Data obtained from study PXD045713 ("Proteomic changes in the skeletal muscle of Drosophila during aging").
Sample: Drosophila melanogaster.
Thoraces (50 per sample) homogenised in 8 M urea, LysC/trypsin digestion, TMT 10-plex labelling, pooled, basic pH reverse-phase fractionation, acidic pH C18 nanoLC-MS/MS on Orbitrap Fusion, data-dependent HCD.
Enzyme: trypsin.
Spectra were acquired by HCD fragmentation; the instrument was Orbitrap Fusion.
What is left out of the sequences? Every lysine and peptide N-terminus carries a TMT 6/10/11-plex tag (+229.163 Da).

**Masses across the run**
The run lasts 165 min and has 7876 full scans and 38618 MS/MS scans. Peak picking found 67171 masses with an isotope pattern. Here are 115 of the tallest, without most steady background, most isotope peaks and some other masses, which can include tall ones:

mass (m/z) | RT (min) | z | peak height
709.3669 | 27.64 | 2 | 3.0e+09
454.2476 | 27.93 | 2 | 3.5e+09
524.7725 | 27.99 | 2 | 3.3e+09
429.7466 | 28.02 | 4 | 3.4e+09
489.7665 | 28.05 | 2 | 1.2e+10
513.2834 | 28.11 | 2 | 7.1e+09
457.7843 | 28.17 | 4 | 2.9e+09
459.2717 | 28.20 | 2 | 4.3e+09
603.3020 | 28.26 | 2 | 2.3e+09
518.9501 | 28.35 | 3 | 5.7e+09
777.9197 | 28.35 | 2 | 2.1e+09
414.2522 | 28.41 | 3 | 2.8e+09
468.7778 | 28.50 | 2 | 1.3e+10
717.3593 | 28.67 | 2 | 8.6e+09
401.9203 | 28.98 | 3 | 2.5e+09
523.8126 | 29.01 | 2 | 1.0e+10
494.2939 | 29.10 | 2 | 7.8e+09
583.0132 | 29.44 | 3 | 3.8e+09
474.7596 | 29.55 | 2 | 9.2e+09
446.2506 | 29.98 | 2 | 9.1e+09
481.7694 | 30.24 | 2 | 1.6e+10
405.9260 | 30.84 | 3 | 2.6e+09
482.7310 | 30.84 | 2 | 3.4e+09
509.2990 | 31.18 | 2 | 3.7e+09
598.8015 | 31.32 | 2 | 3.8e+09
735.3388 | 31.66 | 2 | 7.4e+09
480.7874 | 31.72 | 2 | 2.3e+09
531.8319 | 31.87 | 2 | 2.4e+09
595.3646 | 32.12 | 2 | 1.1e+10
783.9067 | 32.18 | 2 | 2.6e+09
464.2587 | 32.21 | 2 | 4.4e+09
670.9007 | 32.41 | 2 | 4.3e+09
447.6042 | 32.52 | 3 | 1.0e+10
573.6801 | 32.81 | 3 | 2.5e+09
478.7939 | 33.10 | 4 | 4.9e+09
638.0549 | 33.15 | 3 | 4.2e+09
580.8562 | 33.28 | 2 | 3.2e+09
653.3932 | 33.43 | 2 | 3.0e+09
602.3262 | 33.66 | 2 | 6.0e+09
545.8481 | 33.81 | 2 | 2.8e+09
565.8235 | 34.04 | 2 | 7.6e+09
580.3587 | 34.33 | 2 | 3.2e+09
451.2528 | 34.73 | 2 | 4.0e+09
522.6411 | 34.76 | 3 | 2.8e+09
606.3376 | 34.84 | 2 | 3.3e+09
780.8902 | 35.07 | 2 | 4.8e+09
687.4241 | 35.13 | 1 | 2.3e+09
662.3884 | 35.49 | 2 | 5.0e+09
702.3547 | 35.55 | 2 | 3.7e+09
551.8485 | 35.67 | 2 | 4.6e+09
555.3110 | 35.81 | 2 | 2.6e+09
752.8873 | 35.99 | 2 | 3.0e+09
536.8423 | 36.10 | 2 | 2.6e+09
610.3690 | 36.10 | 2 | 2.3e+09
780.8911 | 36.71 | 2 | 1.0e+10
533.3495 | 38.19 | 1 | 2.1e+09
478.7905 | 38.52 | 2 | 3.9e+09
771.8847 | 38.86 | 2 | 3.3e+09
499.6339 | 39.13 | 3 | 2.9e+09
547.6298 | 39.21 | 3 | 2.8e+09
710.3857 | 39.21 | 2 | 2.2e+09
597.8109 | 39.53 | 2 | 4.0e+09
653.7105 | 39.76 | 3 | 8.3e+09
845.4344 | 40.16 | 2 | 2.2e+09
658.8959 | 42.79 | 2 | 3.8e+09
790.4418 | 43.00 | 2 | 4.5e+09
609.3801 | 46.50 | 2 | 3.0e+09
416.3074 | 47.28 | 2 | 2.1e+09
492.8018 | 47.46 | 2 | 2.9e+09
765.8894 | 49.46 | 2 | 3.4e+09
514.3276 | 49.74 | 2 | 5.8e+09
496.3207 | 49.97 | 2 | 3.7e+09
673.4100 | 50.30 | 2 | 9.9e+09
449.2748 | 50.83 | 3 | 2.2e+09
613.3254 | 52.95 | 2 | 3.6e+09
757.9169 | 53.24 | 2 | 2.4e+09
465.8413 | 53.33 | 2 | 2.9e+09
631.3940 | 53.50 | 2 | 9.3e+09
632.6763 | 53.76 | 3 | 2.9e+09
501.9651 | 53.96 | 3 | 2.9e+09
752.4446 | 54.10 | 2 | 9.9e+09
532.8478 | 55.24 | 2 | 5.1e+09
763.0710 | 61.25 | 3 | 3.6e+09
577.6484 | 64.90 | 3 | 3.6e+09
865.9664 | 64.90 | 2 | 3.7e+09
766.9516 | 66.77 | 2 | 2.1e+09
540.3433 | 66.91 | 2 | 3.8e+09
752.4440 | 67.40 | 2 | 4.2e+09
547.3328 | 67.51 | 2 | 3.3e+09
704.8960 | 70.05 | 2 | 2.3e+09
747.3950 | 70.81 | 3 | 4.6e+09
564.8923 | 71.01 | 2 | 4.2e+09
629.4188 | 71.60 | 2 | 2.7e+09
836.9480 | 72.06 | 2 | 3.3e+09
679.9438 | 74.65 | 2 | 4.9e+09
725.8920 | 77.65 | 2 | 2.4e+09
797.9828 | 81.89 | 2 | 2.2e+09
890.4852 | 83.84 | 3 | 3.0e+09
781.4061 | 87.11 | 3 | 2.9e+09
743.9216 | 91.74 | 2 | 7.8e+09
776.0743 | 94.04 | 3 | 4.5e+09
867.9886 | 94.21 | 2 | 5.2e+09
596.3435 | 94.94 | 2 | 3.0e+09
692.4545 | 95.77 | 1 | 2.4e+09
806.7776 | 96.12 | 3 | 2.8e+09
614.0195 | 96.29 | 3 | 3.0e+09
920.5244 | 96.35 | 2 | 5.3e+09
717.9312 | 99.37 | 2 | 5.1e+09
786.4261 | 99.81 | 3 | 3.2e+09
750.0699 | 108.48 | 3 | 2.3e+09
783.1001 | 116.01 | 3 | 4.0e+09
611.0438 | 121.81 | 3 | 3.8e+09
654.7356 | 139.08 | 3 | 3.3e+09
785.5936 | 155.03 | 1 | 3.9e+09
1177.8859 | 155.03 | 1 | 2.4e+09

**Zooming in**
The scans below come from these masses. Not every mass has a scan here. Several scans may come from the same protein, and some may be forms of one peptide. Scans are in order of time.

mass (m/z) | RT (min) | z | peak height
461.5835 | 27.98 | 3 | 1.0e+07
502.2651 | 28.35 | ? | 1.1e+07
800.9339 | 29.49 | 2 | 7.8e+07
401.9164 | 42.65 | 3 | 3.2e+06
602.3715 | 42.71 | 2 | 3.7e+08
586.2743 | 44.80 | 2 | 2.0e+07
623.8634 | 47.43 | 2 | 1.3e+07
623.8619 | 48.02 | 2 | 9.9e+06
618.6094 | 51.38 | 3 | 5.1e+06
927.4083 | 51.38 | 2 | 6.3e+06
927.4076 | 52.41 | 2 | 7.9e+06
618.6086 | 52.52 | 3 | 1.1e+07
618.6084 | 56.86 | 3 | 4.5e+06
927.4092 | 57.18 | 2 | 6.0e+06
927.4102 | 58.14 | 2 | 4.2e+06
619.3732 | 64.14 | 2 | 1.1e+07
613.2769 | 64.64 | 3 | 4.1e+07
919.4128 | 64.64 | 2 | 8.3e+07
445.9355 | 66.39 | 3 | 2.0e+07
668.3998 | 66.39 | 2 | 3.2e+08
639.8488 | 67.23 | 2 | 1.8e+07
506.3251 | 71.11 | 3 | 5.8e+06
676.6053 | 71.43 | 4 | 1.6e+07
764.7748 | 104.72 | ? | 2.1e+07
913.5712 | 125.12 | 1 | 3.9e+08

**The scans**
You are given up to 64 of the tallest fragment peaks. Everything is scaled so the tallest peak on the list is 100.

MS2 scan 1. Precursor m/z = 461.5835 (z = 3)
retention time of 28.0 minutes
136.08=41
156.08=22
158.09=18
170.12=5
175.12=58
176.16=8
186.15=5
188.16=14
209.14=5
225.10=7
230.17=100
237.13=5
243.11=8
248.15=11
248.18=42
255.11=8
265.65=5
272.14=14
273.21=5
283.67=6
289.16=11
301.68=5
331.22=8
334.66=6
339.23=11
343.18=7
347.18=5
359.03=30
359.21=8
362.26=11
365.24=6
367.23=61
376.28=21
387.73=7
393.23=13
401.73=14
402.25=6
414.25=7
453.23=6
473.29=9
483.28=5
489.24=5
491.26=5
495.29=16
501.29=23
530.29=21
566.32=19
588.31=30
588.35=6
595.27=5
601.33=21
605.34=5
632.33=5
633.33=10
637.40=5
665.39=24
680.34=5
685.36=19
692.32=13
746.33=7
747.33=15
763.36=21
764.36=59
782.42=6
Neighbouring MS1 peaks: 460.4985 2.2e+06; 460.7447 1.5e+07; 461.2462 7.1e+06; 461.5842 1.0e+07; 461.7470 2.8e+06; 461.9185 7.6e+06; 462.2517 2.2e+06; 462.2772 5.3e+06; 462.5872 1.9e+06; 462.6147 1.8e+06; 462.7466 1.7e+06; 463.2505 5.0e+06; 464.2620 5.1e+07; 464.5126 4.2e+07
Peak annotations: cleaved tag (230.17), b1 (367.23), y1 (175.12), imm Y (136.08), y5 (588.31), b3 (601.33), b2 (530.29), y6 (685.36), y1-NH3 (158.09), a1 (339.23), y6 2+ (343.18), y7 (782.42), b2 2+ (265.65), y4 (491.26)
What it could be:
1. HYAPPPTSQR - fairly high

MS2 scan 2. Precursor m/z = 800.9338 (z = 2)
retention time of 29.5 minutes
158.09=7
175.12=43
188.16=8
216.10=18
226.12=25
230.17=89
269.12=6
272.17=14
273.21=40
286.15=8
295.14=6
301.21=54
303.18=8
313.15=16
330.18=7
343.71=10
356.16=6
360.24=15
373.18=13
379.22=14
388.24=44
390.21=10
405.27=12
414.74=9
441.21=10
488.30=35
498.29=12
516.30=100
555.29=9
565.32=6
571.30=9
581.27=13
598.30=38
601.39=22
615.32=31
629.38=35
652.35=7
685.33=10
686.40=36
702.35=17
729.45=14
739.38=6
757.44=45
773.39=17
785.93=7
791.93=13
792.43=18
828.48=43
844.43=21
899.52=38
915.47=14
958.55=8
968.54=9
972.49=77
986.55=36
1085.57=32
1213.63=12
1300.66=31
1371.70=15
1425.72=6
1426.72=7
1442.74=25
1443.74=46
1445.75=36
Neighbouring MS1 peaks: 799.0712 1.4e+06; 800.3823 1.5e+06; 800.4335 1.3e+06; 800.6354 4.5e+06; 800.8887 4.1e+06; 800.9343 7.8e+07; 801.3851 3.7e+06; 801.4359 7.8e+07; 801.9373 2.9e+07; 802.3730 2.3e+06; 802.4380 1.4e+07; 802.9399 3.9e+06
Peak annotations: b3 (516.30), cleaved tag (230.17), y10 (972.49), b1 (301.21), b6 (757.44), b2 (388.24), b7 (828.48), y1 (175.12), a1 (273.21), b8 (899.52), y5-NH3 (598.30), b5 (686.40), b9 (986.55), b4 (629.38), a3 (488.30), y11 (1085.57), y13 (1300.66), y5 (615.32), internal PQ (226.12), a4 (601.39), y8 (844.43), internal SQ (216.10), precursor-NH3 2+ (792.43), y7 (773.39), y6 (702.35), internal SPQ (313.15), a2 (360.24), y9 (915.47), a6 (729.45), y3-NH3 (373.18), precursor-H2O 2+ (791.93), y12 (1213.63), b3-H2O (498.29), y3 (390.21), y6-NH3 (685.33), internal PQSQ (441.21), b9-H2O (968.54), y2 (303.18), a9 (958.55), y2-NH3 (286.15), y1-NH3 (158.09), internal SPQ-H2O (295.14)
What it could be:
1. ASQIGAAASPQSQR - high

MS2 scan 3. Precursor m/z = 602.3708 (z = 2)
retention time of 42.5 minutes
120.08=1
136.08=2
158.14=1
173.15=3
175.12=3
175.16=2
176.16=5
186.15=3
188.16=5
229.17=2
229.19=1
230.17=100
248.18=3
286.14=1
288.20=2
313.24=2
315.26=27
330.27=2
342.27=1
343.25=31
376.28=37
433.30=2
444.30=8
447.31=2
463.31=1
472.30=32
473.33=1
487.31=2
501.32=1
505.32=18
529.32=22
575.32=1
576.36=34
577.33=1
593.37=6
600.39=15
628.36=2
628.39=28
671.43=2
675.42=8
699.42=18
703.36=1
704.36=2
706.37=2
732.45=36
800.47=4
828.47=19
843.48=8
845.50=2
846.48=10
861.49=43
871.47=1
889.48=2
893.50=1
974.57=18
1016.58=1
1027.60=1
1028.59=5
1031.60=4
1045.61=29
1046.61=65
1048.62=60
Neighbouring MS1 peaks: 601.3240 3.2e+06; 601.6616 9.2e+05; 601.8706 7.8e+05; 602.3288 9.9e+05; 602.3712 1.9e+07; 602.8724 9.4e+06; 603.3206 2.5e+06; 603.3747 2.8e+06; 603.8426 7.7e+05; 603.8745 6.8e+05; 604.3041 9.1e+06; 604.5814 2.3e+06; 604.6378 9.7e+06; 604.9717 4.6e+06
Peak annotations: cleaved tag (230.17), y6 (861.49), y1 (376.28), y5 (732.45), y3 (576.36), b2 (472.30), b1 (343.25), b4 (628.39), a1 (315.26), b3 (529.32), b6 (828.47), y2 (505.32), b5 (699.42), a4 (600.39), a2 (444.30), y4 (675.42), y6-H2O (843.48), precursor-H2O 2+ (593.37), a6 (800.47), y2-H2O (487.31), a5 (671.43), a3 (501.32), internal EGV (286.14)
What it could be:
1. IEGVAEK - high

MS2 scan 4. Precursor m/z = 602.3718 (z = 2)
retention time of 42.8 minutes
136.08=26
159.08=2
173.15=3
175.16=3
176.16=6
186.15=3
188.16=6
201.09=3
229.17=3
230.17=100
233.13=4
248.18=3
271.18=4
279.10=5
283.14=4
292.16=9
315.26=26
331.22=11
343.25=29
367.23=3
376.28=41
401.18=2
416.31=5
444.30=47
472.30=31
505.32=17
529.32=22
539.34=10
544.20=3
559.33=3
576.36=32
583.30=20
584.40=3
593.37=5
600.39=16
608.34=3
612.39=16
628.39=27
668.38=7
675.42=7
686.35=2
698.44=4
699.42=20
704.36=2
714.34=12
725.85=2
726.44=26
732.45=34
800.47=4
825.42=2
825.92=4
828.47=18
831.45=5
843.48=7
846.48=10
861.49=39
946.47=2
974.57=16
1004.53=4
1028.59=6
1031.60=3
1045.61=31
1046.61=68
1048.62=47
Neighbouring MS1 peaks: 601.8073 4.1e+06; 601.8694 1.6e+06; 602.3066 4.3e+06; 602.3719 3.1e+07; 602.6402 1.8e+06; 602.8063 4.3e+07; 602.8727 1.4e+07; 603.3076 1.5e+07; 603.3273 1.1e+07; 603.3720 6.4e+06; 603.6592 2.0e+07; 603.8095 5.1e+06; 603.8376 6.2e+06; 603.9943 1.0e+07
Same precursor as scan 3 and at about the same time. Shared peaks include scan 3's b5, b6, y1, y2, y3, y4, y5 and y6.
Peak annotations: cleaved tag (230.17), a2 (444.30), y1 (376.28), y6 (861.49), y5 (732.45), y3 (576.36), b2 (472.30), b1 (343.25), b4 (628.39), a1 (315.26), b3 (529.32), b5 (699.42), b6 (828.47), y2 (505.32), a4 (600.39), y4 (675.42), y6-H2O (843.48), precursor-H2O 2+ (593.37), a6 (800.47), y3-NH3 (559.33), internal AE (201.09)
What it could be:
1. IEGVAEK - high

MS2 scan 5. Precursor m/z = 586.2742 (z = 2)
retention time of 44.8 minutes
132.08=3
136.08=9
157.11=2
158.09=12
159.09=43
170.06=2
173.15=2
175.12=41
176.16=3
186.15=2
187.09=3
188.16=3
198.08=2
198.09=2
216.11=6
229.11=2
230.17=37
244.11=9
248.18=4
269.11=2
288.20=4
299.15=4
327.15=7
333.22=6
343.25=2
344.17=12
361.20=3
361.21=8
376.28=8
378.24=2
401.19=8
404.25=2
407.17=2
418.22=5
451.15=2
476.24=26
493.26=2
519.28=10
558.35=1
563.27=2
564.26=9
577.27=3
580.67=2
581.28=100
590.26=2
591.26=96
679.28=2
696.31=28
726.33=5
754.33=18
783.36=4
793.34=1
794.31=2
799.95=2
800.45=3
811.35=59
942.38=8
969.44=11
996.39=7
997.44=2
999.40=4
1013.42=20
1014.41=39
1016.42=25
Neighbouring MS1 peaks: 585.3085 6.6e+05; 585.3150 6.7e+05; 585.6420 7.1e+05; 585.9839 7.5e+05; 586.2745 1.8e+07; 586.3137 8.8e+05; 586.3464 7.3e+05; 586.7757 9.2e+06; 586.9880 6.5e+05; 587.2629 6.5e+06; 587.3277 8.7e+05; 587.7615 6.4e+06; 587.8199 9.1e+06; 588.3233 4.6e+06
Peak annotations: y4 (581.28), b3 (591.26), b5 (811.35), imm W (159.09), y1 (175.12), cleaved tag (230.17), y5 (696.31), b2 (476.24), b4 (754.33), y1-NH3 (158.09), y2-NH3 (344.17), a6 (969.44), internal GW (244.11), imm Y (136.08), y4-NH3 (564.26), b1 (361.21), y3-NH3 (401.19), a1 (333.22), internal GW-CO (216.11), a4 (726.33), y3 (418.22), a5 (783.36), y2 (361.20), precursor-H2O 2+ (577.27), b6 (997.44), y5-NH3 (679.28), a3 (563.27), y6-NH3 (794.31), internal YGW (407.17), internal DDYG (451.15), y1-H2O (157.11), b5-H2O (793.34)
What it could be:
1. MDDYGWR - high

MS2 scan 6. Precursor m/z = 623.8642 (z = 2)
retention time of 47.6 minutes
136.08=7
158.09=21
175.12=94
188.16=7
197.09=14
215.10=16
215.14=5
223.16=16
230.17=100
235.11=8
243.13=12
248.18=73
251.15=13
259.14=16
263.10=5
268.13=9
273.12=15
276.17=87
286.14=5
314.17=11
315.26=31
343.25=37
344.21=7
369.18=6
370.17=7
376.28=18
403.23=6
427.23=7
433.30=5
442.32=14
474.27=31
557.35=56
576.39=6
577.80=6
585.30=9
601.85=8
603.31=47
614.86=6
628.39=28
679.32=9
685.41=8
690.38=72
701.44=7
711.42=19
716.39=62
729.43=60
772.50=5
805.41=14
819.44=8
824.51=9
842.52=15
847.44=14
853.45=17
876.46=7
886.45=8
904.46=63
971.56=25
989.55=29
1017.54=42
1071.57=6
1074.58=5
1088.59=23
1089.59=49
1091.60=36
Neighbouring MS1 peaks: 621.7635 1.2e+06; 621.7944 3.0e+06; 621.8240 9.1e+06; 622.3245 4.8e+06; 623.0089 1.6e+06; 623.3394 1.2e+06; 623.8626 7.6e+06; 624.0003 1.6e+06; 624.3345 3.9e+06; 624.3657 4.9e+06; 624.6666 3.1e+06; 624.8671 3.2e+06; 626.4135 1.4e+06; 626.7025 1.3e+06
Peak annotations: cleaved tag (230.17), y1 (175.12), y2 (276.17), y6 (690.38), b5 (729.43), b3 (557.35), b1 (343.25), a1 (315.26), b4 (628.39), b7 (971.56), y1-NH3 (158.09), b5-H2O (711.42), y2-NH3 (259.14), internal VD (215.10), b6 (842.52), y7 (805.41), b2 (442.32), internal IE (243.13), b6-H2O (824.51), a5 (701.44), precursor-H2O 2+ (614.86), internal VDA (286.14), internal TI (215.14)
What it could be:
1. IVDATIETR - high

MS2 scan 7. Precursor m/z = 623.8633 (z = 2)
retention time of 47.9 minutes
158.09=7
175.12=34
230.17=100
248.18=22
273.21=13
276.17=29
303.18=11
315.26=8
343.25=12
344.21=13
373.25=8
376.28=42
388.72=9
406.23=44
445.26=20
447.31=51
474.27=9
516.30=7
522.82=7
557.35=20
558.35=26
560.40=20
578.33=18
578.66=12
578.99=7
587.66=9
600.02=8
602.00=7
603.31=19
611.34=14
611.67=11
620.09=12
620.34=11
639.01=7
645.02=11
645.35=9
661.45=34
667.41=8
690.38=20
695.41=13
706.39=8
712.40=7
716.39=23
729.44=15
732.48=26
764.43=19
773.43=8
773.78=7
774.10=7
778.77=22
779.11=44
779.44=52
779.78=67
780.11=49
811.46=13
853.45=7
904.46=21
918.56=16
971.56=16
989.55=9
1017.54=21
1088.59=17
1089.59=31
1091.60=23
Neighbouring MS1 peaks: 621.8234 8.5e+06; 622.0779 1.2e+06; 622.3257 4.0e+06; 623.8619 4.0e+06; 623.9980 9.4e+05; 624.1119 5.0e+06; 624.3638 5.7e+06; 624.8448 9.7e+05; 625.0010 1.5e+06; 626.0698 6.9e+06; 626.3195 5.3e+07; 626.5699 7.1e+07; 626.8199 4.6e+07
The same precursor as scan 6 and at about the same time. Shared peaks include scan 6's b1, b3, b5, b7, y1, y2 and y6.
Peak annotations: cleaved tag (230.17), y1 (175.12), y2 (276.17), y6 (690.38), b3 (557.35), b7 (971.56), b5 (729.44), b1 (343.25), a1 (315.26), y1-NH3 (158.09)
What it could be:
1. IVDATIETR - fairly high

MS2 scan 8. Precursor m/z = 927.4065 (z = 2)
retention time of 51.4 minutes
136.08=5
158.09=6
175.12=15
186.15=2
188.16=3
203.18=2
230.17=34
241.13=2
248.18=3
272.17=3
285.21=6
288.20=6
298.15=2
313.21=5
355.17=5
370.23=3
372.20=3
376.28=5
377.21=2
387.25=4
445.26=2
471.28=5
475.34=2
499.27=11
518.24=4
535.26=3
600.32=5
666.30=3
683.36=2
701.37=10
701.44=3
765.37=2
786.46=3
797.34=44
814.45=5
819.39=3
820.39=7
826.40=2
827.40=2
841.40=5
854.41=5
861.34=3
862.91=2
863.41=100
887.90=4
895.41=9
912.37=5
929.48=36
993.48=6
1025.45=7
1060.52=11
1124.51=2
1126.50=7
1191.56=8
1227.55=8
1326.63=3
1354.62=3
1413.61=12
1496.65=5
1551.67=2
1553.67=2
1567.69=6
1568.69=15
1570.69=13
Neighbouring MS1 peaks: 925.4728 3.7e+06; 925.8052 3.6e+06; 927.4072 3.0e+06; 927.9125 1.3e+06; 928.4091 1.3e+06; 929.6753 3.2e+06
Peak annotations: y7-CH4SO (797.34), b7-CH4SO (929.48), cleaved tag (230.17), y1 (175.12), y13-CH4SO (1413.61), b8-CH4SO (1060.52), b3-CH4SO (499.27), b5-CH4SO (701.37), precursor-CH4SO 2+ (895.41), y11-CH4SO (1227.55), y10-CH4SO (1126.50), y9-CH4SO (1025.45), b7 (993.48), y1-NH3 (158.09), b4-CH4SO (600.32), y8-CH4SO (912.37), imm Y (136.08), b6-CH4SO (814.45), b2-CH4SO (370.23), y6-CH4SO (666.30), y7 (861.34), b5 (765.37), b1 (377.21), b8 (1124.51)
What it could be:
1. M(+15.99)GETTIDMM(+15.99)YGGMR - medium
2. M(+15.99)GETTIDMMYGGM(+15.99)R - very low
3. M(+15.99)GETTIDM(+15.99)MYGGMR - very low
The site of the modification is ambiguous.

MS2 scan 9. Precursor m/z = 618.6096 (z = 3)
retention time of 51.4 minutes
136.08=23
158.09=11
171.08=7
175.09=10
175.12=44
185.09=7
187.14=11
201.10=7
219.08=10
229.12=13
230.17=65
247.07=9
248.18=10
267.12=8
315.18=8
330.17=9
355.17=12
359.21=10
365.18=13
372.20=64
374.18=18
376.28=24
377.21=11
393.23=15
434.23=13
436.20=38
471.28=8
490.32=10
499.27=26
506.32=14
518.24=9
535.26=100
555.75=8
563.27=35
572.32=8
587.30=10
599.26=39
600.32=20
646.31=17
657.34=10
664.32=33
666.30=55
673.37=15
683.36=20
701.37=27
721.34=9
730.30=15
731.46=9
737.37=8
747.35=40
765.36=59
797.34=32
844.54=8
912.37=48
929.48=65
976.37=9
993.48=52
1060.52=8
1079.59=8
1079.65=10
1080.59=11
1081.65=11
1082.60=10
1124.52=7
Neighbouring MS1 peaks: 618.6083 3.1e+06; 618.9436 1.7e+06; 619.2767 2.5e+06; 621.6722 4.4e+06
Peak annotations: y5-CH4SO (535.26), cleaved tag (230.17), b7-CH4SO (929.48), y4-CH4SO (372.20), b5 (765.36), y6-CH4SO (666.30), b7 (993.48), y8-CH4SO (912.37), y1 (175.12), b5-H2O (747.35), y5 (599.26), y4 (436.20), b3 (563.27), b4 (664.32), y7-CH4SO (797.34), b5-CH4SO (701.37), b3-CH4SO (499.27), imm Y (136.08), b4-CH4SO (600.32), b4-H2O (646.31), y6 (730.30), b2 (434.23), b1 (377.21), y1-NH3 (158.09), y8 (976.37), internal TID (330.17), b8-CH4SO (1060.52), a5 (737.37), y3-CH4SO (315.18), b8 (1124.52)
What it could be:
1. M(+15.99)GETTIDMMYGGM(+15.99)R - high

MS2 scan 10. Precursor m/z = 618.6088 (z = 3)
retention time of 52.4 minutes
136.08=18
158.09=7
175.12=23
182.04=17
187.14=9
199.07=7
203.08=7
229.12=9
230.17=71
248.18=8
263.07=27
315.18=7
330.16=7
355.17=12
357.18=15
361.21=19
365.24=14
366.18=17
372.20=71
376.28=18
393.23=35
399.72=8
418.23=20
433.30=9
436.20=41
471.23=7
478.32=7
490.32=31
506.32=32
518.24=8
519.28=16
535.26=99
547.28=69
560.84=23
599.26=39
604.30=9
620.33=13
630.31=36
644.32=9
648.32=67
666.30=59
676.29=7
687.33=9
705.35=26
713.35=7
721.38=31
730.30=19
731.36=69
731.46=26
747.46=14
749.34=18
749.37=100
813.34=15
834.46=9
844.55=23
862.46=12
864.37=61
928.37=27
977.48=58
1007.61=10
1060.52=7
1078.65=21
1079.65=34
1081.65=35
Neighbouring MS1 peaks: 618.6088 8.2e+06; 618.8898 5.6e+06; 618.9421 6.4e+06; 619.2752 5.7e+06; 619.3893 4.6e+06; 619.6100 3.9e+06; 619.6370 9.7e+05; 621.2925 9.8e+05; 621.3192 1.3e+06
The same precursor as scan 9. A modification may sit on another residue here, which would move the fragments between the two sites. Recurring here: scan 9's y1, y4, y5 and y6.
Peak annotations: b5 (749.37), y5-CH4SO (535.26), cleaved tag (230.17), y4-CH4SO (372.20), b5-H2O (731.36), b3 (547.28), b4 (648.32), y6-CH4SO (666.30), b7 (977.48), y4 (436.20), y5 (599.26), b4-H2O (630.31), a5 (721.38), y8-CH4SO (928.37), y1 (175.12), b2 (418.23), y6 (730.30), b1 (361.21), imm Y (136.08), a3 (519.28), y7-CH4SO (813.34), a4 (620.33), b6 (862.46), a6 (834.46), y1-NH3 (158.09), y3-CH4SO (315.18), b8-CH4SO (1060.52), internal TID (330.16)
What it could be:
1. MGETTIDM(+15.99)MYGGM(+15.99)R - fairly high
Probably co-isolated: YLLQGGK (2+, m/z 618.89): y1 (376.28), y2 (433.30), y3 (490.32), b2 (506.32), y5 (731.46), b4 (747.46), y6 (844.55)

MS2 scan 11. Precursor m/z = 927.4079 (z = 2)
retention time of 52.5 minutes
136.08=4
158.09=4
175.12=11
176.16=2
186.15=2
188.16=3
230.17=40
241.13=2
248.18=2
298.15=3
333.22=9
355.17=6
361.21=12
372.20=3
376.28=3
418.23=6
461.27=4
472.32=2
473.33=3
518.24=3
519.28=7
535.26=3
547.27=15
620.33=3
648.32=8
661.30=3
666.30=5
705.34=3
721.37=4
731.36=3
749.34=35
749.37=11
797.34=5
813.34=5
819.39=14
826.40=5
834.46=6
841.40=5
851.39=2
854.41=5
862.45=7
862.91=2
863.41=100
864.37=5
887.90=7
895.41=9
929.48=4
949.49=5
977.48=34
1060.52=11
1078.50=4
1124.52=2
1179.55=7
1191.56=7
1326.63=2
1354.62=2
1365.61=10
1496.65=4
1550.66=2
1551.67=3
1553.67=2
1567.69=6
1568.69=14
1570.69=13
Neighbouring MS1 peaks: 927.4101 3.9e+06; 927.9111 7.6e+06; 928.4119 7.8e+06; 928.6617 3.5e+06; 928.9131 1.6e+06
Same neutral mass as scan 10, at another charge and at about the same time. A modification may sit on another residue here, which would move the fragments between the two sites. Shared peaks include scan 10's b1, b2, b3, b4, b5, b6, b7 and y1.
Peak annotations: cleaved tag (230.17), b7 (977.48), b3 (547.27), b1 (361.21), y1 (175.12), b5 (749.37), b8-CH4SO (1060.52), precursor-CH4SO 2+ (895.41), a1 (333.22), b4 (648.32), b6 (862.45), a3 (519.28), a6 (834.46), b2 (418.23), a7 (949.49), y7-CH4SO (813.34), y6-CH4SO (666.30), imm Y (136.08), y1-NH3 (158.09), a5 (721.37), b5-H2O (731.36), a4 (620.33), b8 (1124.52)
What it could be:
1. MGETTIDM(+15.99)M(+15.99)YGGMR - medium
2. MGETTIDM(+15.99)MYGGM(+15.99)R - very low
The site of the modification is ambiguous.

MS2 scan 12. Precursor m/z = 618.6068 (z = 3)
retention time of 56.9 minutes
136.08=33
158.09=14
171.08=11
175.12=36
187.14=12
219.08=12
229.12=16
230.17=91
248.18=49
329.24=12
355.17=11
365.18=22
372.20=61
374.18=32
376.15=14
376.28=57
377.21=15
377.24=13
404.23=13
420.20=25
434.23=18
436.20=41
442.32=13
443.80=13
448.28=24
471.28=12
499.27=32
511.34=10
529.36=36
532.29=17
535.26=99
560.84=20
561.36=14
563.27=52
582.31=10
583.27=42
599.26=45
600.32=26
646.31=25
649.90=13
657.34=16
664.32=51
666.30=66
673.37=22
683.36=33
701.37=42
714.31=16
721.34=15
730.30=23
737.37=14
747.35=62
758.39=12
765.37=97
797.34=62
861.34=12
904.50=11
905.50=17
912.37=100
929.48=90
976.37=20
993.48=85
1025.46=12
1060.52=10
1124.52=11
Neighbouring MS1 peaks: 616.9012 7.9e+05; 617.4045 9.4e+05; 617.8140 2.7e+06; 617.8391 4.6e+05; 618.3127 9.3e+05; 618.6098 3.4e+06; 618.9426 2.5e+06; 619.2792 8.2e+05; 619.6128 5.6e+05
The same precursor as scan 10, but 4 min later. A modification may sit on another residue here, which would move the fragments between the two sites. Shared peaks include scan 10's y1, y4, y5 and y6.
Peak annotations: y8-CH4SO (912.37), y5-CH4SO (535.26), b5 (765.37), cleaved tag (230.17), b7-CH4SO (929.48), b7 (993.48), y6-CH4SO (666.30), b5-H2O (747.35), y7-CH4SO (797.34), y4-CH4SO (372.20), b3 (563.27), b4 (664.32), y5 (599.26), b5-CH4SO (701.37), y4 (436.20), y1 (175.12), imm Y (136.08), b3-CH4SO (499.27), b4-CH4SO (600.32), b4-H2O (646.31), y6 (730.30), y8 (976.37), b2 (434.23), b1 (377.21), a5 (737.37), y1-NH3 (158.09), y9-CH4SO (1025.46), y7 (861.34), b8 (1124.52), b8-CH4SO (1060.52)
What it could be:
1. M(+15.99)GETTIDMMYGGM(+15.99)R - low
2. M(+15.99)GETTIDMM(+15.99)YGGMR - very low
3. M(+15.99)GETTIDM(+15.99)MYGGMR - very low
The site of the modification is ambiguous.

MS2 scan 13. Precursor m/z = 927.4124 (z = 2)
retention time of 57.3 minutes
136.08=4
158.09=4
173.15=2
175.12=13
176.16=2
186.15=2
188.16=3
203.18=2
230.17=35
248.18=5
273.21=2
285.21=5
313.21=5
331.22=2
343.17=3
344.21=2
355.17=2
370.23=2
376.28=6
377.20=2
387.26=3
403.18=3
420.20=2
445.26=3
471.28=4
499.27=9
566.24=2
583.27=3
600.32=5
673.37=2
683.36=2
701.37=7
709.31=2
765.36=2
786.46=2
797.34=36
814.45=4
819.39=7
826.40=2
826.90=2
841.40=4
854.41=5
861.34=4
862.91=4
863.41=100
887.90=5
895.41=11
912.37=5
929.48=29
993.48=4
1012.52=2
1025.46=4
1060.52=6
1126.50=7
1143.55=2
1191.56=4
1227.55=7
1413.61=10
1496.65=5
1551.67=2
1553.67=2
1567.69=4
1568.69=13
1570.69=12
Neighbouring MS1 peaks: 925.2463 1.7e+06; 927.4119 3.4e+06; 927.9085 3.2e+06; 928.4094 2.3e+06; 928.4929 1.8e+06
Same neutral mass as scan 9, at another charge, but 6 min later. A modification may sit on another residue here, which would move the fragments between the two sites. The peaks in common include that scan's b1, b5, b7 and y1.
Peak annotations: y7-CH4SO (797.34), cleaved tag (230.17), b7-CH4SO (929.48), y1 (175.12), precursor-CH4SO 2+ (895.41), y13-CH4SO (1413.61), b3-CH4SO (499.27), b5-CH4SO (701.37), y11-CH4SO (1227.55), y10-CH4SO (1126.50), y8-CH4SO (912.37), b4-CH4SO (600.32), y9-CH4SO (1025.46), b7 (993.48), y1-NH3 (158.09), y7 (861.34), b6-CH4SO (814.45), imm Y (136.08), y4-NH3 (403.18), y5 (583.27), b2-CH4SO (370.23), b1 (377.20), y5-NH3 (566.24), b5 (765.36), y4 (420.20)
What it could be:
1. M(+15.99)GETTIDM(+15.99)MYGGMR - low
2. M(+15.99)GETTIDMM(+15.99)YGGMR - very low
The site of the modification is ambiguous.

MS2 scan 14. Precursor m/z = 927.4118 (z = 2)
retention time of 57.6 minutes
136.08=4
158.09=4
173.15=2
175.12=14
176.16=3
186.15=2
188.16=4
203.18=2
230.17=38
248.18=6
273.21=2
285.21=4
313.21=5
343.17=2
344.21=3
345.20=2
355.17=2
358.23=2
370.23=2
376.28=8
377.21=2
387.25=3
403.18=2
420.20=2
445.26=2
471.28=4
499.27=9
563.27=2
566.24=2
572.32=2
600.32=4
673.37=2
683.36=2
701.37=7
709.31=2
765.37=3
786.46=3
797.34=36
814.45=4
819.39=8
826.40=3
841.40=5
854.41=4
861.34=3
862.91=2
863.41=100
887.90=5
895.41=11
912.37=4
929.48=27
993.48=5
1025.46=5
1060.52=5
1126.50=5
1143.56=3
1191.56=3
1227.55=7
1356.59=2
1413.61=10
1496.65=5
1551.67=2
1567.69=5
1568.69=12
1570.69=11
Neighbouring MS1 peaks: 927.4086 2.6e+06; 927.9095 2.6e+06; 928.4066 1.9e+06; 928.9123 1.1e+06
The same neutral mass as scan 9, at another charge, but 6 min later. A modification may sit on another residue here, which would move the fragments between the two sites. Recurring here: scan 9's b1, b3, b5, b7 and y1.
Peak annotations: cleaved tag (230.17), y7-CH4SO (797.34), b7-CH4SO (929.48), y1 (175.12), precursor-CH4SO 2+ (895.41), y13-CH4SO (1413.61), b3-CH4SO (499.27), b5-CH4SO (701.37), y11-CH4SO (1227.55), y10-CH4SO (1126.50), y9-CH4SO (1025.46), b7 (993.48), y8-CH4SO (912.37), b6-CH4SO (814.45), imm Y (136.08), b4-CH4SO (600.32), y1-NH3 (158.09), y7 (861.34), b5 (765.37), b1 (377.21), y4-NH3 (403.18), y5-NH3 (566.24), y12-CH4SO (1356.59), b2-CH4SO (370.23), b3 (563.27), y4 (420.20)
What it could be:
1. M(+15.99)GETTIDM(+15.99)MYGGMR - low
2. M(+15.99)GETTIDMM(+15.99)YGGMR - very low
The site of the modification is ambiguous.

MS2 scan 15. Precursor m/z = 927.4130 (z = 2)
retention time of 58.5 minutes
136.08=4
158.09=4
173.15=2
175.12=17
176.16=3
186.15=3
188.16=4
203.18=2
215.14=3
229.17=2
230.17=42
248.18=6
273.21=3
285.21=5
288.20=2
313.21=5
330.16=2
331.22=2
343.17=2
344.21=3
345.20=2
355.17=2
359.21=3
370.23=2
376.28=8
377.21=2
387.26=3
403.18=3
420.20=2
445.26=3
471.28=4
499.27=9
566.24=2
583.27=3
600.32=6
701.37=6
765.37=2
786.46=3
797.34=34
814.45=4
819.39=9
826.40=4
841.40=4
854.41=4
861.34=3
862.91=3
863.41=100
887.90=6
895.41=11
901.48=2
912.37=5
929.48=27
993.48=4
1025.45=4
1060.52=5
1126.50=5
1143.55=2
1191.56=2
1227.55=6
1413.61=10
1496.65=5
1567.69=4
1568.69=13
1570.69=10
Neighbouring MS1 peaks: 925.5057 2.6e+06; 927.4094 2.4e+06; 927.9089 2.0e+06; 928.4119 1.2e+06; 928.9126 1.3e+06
The same neutral mass as scan 9, in a different charge state, but 7 min later. A modification may sit on another residue here, which would move the fragments between the two sites. The peaks in common include scan 9's b1, b5, b7 and y1.
Peak annotations: cleaved tag (230.17), y7-CH4SO (797.34), b7-CH4SO (929.48), y1 (175.12), precursor-CH4SO 2+ (895.41), y13-CH4SO (1413.61), b3-CH4SO (499.27), y11-CH4SO (1227.55), b5-CH4SO (701.37), b4-CH4SO (600.32), y10-CH4SO (1126.50), y8-CH4SO (912.37), imm Y (136.08), y9-CH4SO (1025.45), b7 (993.48), b6-CH4SO (814.45), y1-NH3 (158.09), y4-NH3 (403.18), y7 (861.34), y5 (583.27), b1 (377.21), y5-NH3 (566.24), b2-CH4SO (370.23), y4 (420.20), b5 (765.37)
What it could be:
1. M(+15.99)GETTIDM(+15.99)MYGGMR - low
2. M(+15.99)GETTIDMM(+15.99)YGGMR - very low
The site of the modification is ambiguous.

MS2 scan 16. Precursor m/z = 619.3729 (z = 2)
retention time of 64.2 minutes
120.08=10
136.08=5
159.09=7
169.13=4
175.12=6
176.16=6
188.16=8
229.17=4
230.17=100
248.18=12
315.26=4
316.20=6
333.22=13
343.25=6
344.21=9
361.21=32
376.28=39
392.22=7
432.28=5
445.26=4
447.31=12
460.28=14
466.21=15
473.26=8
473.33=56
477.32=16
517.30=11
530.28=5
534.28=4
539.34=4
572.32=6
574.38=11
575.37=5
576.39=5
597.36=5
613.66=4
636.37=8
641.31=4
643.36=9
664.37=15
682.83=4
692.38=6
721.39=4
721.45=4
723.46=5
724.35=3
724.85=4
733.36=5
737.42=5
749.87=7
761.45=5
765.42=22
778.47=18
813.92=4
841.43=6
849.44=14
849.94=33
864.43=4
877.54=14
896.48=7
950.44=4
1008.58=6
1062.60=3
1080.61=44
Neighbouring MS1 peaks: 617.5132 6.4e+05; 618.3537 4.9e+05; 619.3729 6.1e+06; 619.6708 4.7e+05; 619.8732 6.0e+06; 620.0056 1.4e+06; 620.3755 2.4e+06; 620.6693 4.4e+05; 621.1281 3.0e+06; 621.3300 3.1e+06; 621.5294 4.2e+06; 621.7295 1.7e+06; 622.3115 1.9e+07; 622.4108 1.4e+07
Peak annotations: cleaved tag (230.17), y2 (473.33), y1 (376.28), b1 (361.21), b5 (765.42), y5 (778.47), b4 (664.37), y6 (877.54), b2 (460.28), a1 (333.22), b3 (517.30), y3 (574.38), imm F (120.08), a4 (636.37), a5 (737.42), a2 (432.28), y4 (721.45)
What it could be:
1. MVGFTPK - high

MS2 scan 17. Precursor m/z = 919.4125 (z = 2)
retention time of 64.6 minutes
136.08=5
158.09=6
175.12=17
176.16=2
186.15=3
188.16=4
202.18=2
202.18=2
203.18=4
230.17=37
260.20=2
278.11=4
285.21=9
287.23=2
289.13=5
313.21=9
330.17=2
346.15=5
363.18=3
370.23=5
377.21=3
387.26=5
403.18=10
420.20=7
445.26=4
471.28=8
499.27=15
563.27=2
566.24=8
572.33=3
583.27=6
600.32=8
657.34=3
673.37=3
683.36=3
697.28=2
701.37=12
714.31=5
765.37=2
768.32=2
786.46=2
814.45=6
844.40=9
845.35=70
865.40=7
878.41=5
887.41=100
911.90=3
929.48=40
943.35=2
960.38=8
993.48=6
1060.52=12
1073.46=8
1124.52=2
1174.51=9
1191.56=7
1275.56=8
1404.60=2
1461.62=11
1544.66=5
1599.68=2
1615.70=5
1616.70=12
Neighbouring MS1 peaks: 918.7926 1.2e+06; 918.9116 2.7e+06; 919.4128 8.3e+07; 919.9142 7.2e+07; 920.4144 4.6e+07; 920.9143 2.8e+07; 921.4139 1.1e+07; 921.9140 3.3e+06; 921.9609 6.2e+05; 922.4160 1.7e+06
Relative to scan 10, the neutral mass is about 15.99 Da lighter. Shared peaks include that scan's y1. Shifted by that mass: that scan's y4 to 420.20, y5 to 583.27, y6 to 714.31.
Peak annotations: precursor-CH4SO 2+ (887.41), y7 (845.35), b7-CH4SO (929.48), cleaved tag (230.17), y1 (175.12), b3-CH4SO (499.27), b8-CH4SO (1060.52), b5-CH4SO (701.37), y13 (1461.62), y4-NH3 (403.18), y10 (1174.51), y5-NH3 (566.24), y8 (960.38), y11 (1275.56), y9 (1073.46), b4-CH4SO (600.32), y4 (420.20), b9-CH4SO (1191.56), y5 (583.27), y1-NH3 (158.09), b7 (993.48), b6-CH4SO (814.45), y6 (714.31), imm Y (136.08), y3-NH3 (346.15), y2-NH3 (289.13), b2-CH4SO (370.23), internal YGG (278.11), y3 (363.18), b1 (377.21), b5 (765.37), internal TID (330.17), y8-NH3 (943.35), y12 (1404.60), y6-NH3 (697.28), b3 (563.27), b8 (1124.52)
What it could be:
1. M(+15.99)GETTIDMMYGGMR - high

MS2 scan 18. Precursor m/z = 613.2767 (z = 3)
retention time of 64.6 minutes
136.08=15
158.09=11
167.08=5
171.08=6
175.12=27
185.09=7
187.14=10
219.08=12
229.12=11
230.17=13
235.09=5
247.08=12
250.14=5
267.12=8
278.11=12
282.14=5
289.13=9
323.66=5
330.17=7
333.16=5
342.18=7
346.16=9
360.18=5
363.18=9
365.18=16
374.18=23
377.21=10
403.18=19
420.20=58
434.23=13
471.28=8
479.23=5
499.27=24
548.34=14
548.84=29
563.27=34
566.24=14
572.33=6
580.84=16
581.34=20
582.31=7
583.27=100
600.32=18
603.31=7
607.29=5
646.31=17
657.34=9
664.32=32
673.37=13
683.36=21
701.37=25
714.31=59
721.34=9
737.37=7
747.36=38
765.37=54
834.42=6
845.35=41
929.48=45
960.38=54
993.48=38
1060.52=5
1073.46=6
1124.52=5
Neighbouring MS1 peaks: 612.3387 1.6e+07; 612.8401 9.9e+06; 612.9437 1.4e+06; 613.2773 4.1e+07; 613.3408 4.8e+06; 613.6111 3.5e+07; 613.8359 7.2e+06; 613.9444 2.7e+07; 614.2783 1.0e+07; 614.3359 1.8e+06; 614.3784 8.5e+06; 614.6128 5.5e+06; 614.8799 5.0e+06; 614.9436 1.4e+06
Same neutral mass as scan 17, at another charge and at about the same time. Shared peaks include scan 17's y1, y3, y4, y5, y6, y7, y8 and y9.
Peak annotations: y5 (583.27), y6 (714.31), y4 (420.20), b5 (765.37), y8 (960.38), b7-CH4SO (929.48), y7 (845.35), b5-H2O (747.36), b7 (993.48), b3 (563.27), b4 (664.32), y1 (175.12), b5-CH4SO (701.37), b3-CH4SO (499.27), y4-NH3 (403.18), b4-CH4SO (600.32), b4-H2O (646.31), imm Y (136.08), y5-NH3 (566.24), cleaved tag (230.17), b2 (434.23), internal YGG (278.11), internal DM (247.08), internal DM-CO (219.08), internal ID (229.12), y1-NH3 (158.09), b1 (377.21), y3-NH3 (346.16), y2-NH3 (289.13), y3 (363.18), internal TID (330.17), a5 (737.37), y9 (1073.46), b8 (1124.52), b8-CH4SO (1060.52)
What it could be:
1. M(+15.99)GETTIDMMYGGMR - high

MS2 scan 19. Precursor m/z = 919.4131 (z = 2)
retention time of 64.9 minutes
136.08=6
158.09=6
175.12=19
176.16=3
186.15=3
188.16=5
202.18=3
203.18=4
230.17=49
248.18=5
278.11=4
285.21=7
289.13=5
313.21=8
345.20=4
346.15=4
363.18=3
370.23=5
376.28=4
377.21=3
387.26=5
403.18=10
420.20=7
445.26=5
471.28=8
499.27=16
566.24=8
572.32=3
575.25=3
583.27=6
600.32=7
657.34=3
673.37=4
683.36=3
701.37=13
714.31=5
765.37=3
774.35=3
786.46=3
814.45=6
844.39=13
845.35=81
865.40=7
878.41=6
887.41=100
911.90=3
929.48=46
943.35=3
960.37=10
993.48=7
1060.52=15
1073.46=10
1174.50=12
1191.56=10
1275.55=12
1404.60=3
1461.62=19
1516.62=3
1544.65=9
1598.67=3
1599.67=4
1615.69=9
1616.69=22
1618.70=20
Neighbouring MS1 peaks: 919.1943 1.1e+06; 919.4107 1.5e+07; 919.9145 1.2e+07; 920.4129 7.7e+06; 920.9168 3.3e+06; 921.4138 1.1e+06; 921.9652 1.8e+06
Same precursor as scan 17 and at about the same time. Recurring here: scan 17's y6, y7, y8, y9, y10, y11, y12 and y13.
Peak annotations: precursor-CH4SO 2+ (887.41), y7 (845.35), cleaved tag (230.17), b7-CH4SO (929.48), y1 (175.12), y13 (1461.62), b3-CH4SO (499.27), b8-CH4SO (1060.52), b5-CH4SO (701.37), y11 (1275.55), y10 (1174.50), y8 (960.37), y9 (1073.46), y4-NH3 (403.18), b9-CH4SO (1191.56), y5-NH3 (566.24), b7 (993.48), b4-CH4SO (600.32), y4 (420.20), b6-CH4SO (814.45), y1-NH3 (158.09), imm Y (136.08), y5 (583.27), y6 (714.31), b2-CH4SO (370.23), y2-NH3 (289.13), y3-NH3 (346.15), internal YGG (278.11), y3 (363.18), y12 (1404.60), y8-NH3 (943.35), b1 (377.21), b5 (765.37)
What it could be:
1. M(+15.99)GETTIDMMYGGMR - high

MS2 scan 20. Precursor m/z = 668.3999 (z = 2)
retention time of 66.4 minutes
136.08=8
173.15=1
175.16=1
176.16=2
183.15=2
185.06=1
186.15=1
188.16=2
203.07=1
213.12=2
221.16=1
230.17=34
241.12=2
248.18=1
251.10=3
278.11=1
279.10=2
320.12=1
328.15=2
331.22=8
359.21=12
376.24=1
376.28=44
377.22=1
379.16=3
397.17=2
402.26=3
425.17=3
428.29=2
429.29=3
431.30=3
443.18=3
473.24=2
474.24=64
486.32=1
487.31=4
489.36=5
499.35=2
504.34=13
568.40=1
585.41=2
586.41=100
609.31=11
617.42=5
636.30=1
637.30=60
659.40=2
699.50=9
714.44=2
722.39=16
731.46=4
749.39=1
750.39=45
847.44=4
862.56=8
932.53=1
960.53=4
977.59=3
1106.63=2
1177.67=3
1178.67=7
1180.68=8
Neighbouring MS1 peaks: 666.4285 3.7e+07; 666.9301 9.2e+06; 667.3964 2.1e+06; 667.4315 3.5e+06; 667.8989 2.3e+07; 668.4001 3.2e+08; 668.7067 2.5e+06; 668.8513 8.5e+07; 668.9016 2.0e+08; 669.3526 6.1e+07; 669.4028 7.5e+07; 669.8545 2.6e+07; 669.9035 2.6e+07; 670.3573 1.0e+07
Peak annotations: y3 (586.41), b2 (474.24), b3 (637.30), b4 (750.39), y1 (376.28), cleaved tag (230.17), a4 (722.39), b1 (359.21), a3 (609.31), y4 (699.50), imm Y (136.08), y5 (862.56), a1 (331.22), y2 (489.36), b5 (847.44), b6 (960.53), y6 (977.59), internal DY-CO (251.10), precursor-H2O 2+ (659.40), internal DY (279.10), y3-H2O (568.40), a6 (932.53)
What it could be:
1. EDYIPIK - high

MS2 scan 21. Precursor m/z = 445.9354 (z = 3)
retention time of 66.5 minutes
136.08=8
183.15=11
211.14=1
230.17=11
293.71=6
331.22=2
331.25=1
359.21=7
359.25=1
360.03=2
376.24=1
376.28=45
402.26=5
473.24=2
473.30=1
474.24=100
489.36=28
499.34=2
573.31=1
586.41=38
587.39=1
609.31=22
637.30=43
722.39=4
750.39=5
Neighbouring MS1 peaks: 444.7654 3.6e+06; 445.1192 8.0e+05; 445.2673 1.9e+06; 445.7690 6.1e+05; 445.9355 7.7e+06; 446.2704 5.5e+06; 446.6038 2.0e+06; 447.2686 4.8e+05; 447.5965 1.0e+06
The same neutral mass as scan 20, at another charge and at about the same time. Shared peaks include scan 20's b1, b2, b3, b4, y1, y2 and y3.
Peak annotations: b2 (474.24), y1 (376.28), b3 (637.30), y3 (586.41), y2 (489.36), a3 (609.31), cleaved tag (230.17), internal IP-CO (183.15), imm Y (136.08), b1 (359.21), y3 2+ (293.71), b4 (750.39), a4 (722.39), a1 (331.22), internal IP (211.14), y1-NH3 (359.25)
What it could be:
1. EDYIPIK - high

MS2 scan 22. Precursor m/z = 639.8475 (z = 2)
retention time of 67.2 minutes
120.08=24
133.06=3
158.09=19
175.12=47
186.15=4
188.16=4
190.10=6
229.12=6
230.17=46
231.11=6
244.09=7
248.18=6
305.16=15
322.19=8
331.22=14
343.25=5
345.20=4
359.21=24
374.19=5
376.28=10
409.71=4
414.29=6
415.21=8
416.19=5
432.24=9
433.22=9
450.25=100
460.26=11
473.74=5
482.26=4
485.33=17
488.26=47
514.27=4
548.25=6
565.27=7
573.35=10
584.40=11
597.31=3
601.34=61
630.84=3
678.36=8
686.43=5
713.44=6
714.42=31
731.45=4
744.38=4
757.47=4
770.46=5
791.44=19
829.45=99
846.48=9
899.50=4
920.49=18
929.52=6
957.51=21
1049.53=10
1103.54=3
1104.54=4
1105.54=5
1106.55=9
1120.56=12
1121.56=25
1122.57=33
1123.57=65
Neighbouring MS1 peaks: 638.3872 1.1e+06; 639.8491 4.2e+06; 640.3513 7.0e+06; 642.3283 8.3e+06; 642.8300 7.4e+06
Peak annotations: y3 (450.25), b5 (829.45), b3 (601.34), b2 (488.26), y1 (175.12), cleaved tag (230.17), b4 (714.42), b1 (359.21), imm F (120.08), b6 (957.51), y1-NH3 (158.09), y6 (791.44), y7 (920.49), y2-NH3 (305.16), a1 (331.22), a2 (460.26), a3 (573.35), y3-H2O (432.24), y3-NH3 (433.22), y2 (322.19), y5 (678.36), y4 (565.27), internal DQ (244.09), a6 (929.52), y4-NH3 (548.25), internal LD (229.12), a4 (686.43), precursor-H2O 2+ (630.84)
What it could be:
1. EELLDQFR - high

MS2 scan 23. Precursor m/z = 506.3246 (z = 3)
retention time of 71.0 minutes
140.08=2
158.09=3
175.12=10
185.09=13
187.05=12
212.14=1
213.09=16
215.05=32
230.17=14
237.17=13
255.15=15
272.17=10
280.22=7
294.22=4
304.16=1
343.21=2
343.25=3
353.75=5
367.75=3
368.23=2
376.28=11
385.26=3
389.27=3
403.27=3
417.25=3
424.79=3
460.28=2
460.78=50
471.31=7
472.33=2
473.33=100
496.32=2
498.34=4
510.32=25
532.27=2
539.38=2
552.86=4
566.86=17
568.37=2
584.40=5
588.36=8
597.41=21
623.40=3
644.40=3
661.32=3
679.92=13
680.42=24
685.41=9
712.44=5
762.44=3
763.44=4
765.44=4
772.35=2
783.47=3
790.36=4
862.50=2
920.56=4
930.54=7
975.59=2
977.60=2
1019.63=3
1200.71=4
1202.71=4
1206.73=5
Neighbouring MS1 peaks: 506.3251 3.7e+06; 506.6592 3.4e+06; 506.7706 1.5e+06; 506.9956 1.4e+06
Peak annotations: b4 2+ (460.78), b5 2+ (510.32), y5 (597.41), b6 2+ (566.86), y2-NH3 (255.15), cleaved tag (230.17), y2 (272.17), y1 (175.12), y8 (930.54), y6 (712.44), b1 2+ (294.22), y4 (498.34), b4 (920.56), y7 (783.47), b7 2+ (623.40), b2 2+ (367.75), y3 (385.26), b5 (1019.63), b3 2+ (403.27), y1-NH3 (158.09), y3-NH3 (368.23)
What it could be:
1. KFADVIIPR - high

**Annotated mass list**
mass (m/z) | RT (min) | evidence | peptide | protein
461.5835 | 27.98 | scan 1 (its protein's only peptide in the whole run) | HYAPPPTSQR | Lk (rests on one peptide)
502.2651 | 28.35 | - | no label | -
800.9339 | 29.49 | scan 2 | ASQIGAAASPQSQR | sgll
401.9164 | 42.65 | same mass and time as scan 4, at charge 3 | IEGVAEK | sgll
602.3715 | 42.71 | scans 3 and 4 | IEGVAEK | sgll
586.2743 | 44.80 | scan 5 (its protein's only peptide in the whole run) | MDDYGWR | Osbp (rests on one peptide)
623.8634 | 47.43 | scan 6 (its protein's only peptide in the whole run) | IVDATIETR | WASp (rests on one peptide)
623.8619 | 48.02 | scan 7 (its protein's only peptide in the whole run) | IVDATIETR | WASp (rests on one peptide)
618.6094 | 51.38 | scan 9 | M(+15.99)GETTIDMMYGGM(+15.99)R | Cs1
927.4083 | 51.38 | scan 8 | M(+15.99)GETTIDMM(+15.99)YGGMR (site uncertain) | Cs1
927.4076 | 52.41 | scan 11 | MGETTIDM(+15.99)M(+15.99)YGGMR (site uncertain) | Cs1
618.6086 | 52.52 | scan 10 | MGETTIDM(+15.99)MYGGM(+15.99)R | Cs1
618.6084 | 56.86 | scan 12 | M(+15.99)GETTIDMMYGGM(+15.99)R (site uncertain) | Cs1
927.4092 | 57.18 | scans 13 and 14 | M(+15.99)GETTIDM(+15.99)MYGGMR (site uncertain) | Cs1
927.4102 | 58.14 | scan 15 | M(+15.99)GETTIDM(+15.99)MYGGMR (site uncertain) | Cs1
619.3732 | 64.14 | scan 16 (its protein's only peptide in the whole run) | MVGFTPK | Spn38F (rests on one peptide)
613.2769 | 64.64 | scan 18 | M(+15.99)GETTIDMMYGGMR | Cs1
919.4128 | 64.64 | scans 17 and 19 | M(+15.99)GETTIDMMYGGMR | Cs1
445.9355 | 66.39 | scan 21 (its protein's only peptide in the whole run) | EDYIPIK | GEO02102p1 (Q8IH23) (rests on one peptide)
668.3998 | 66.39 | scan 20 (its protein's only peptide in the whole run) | EDYIPIK | GEO02102p1 (Q8IH23) (rests on one peptide)
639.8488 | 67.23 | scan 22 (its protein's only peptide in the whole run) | EELLDQFR | mRpS21 (rests on one peptide)
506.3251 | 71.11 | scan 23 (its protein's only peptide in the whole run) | KFADVIIPR | Uck (rests on one peptide)
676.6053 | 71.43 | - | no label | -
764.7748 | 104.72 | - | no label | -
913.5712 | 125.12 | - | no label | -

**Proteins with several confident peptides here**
- Scans 2, 3 and 4: 2 peptides of pyridoxal 5'-phosphate synthase (sgll, Q9VHZ5). These scans cover residues 127-133 and 149-162 of its 246 residues.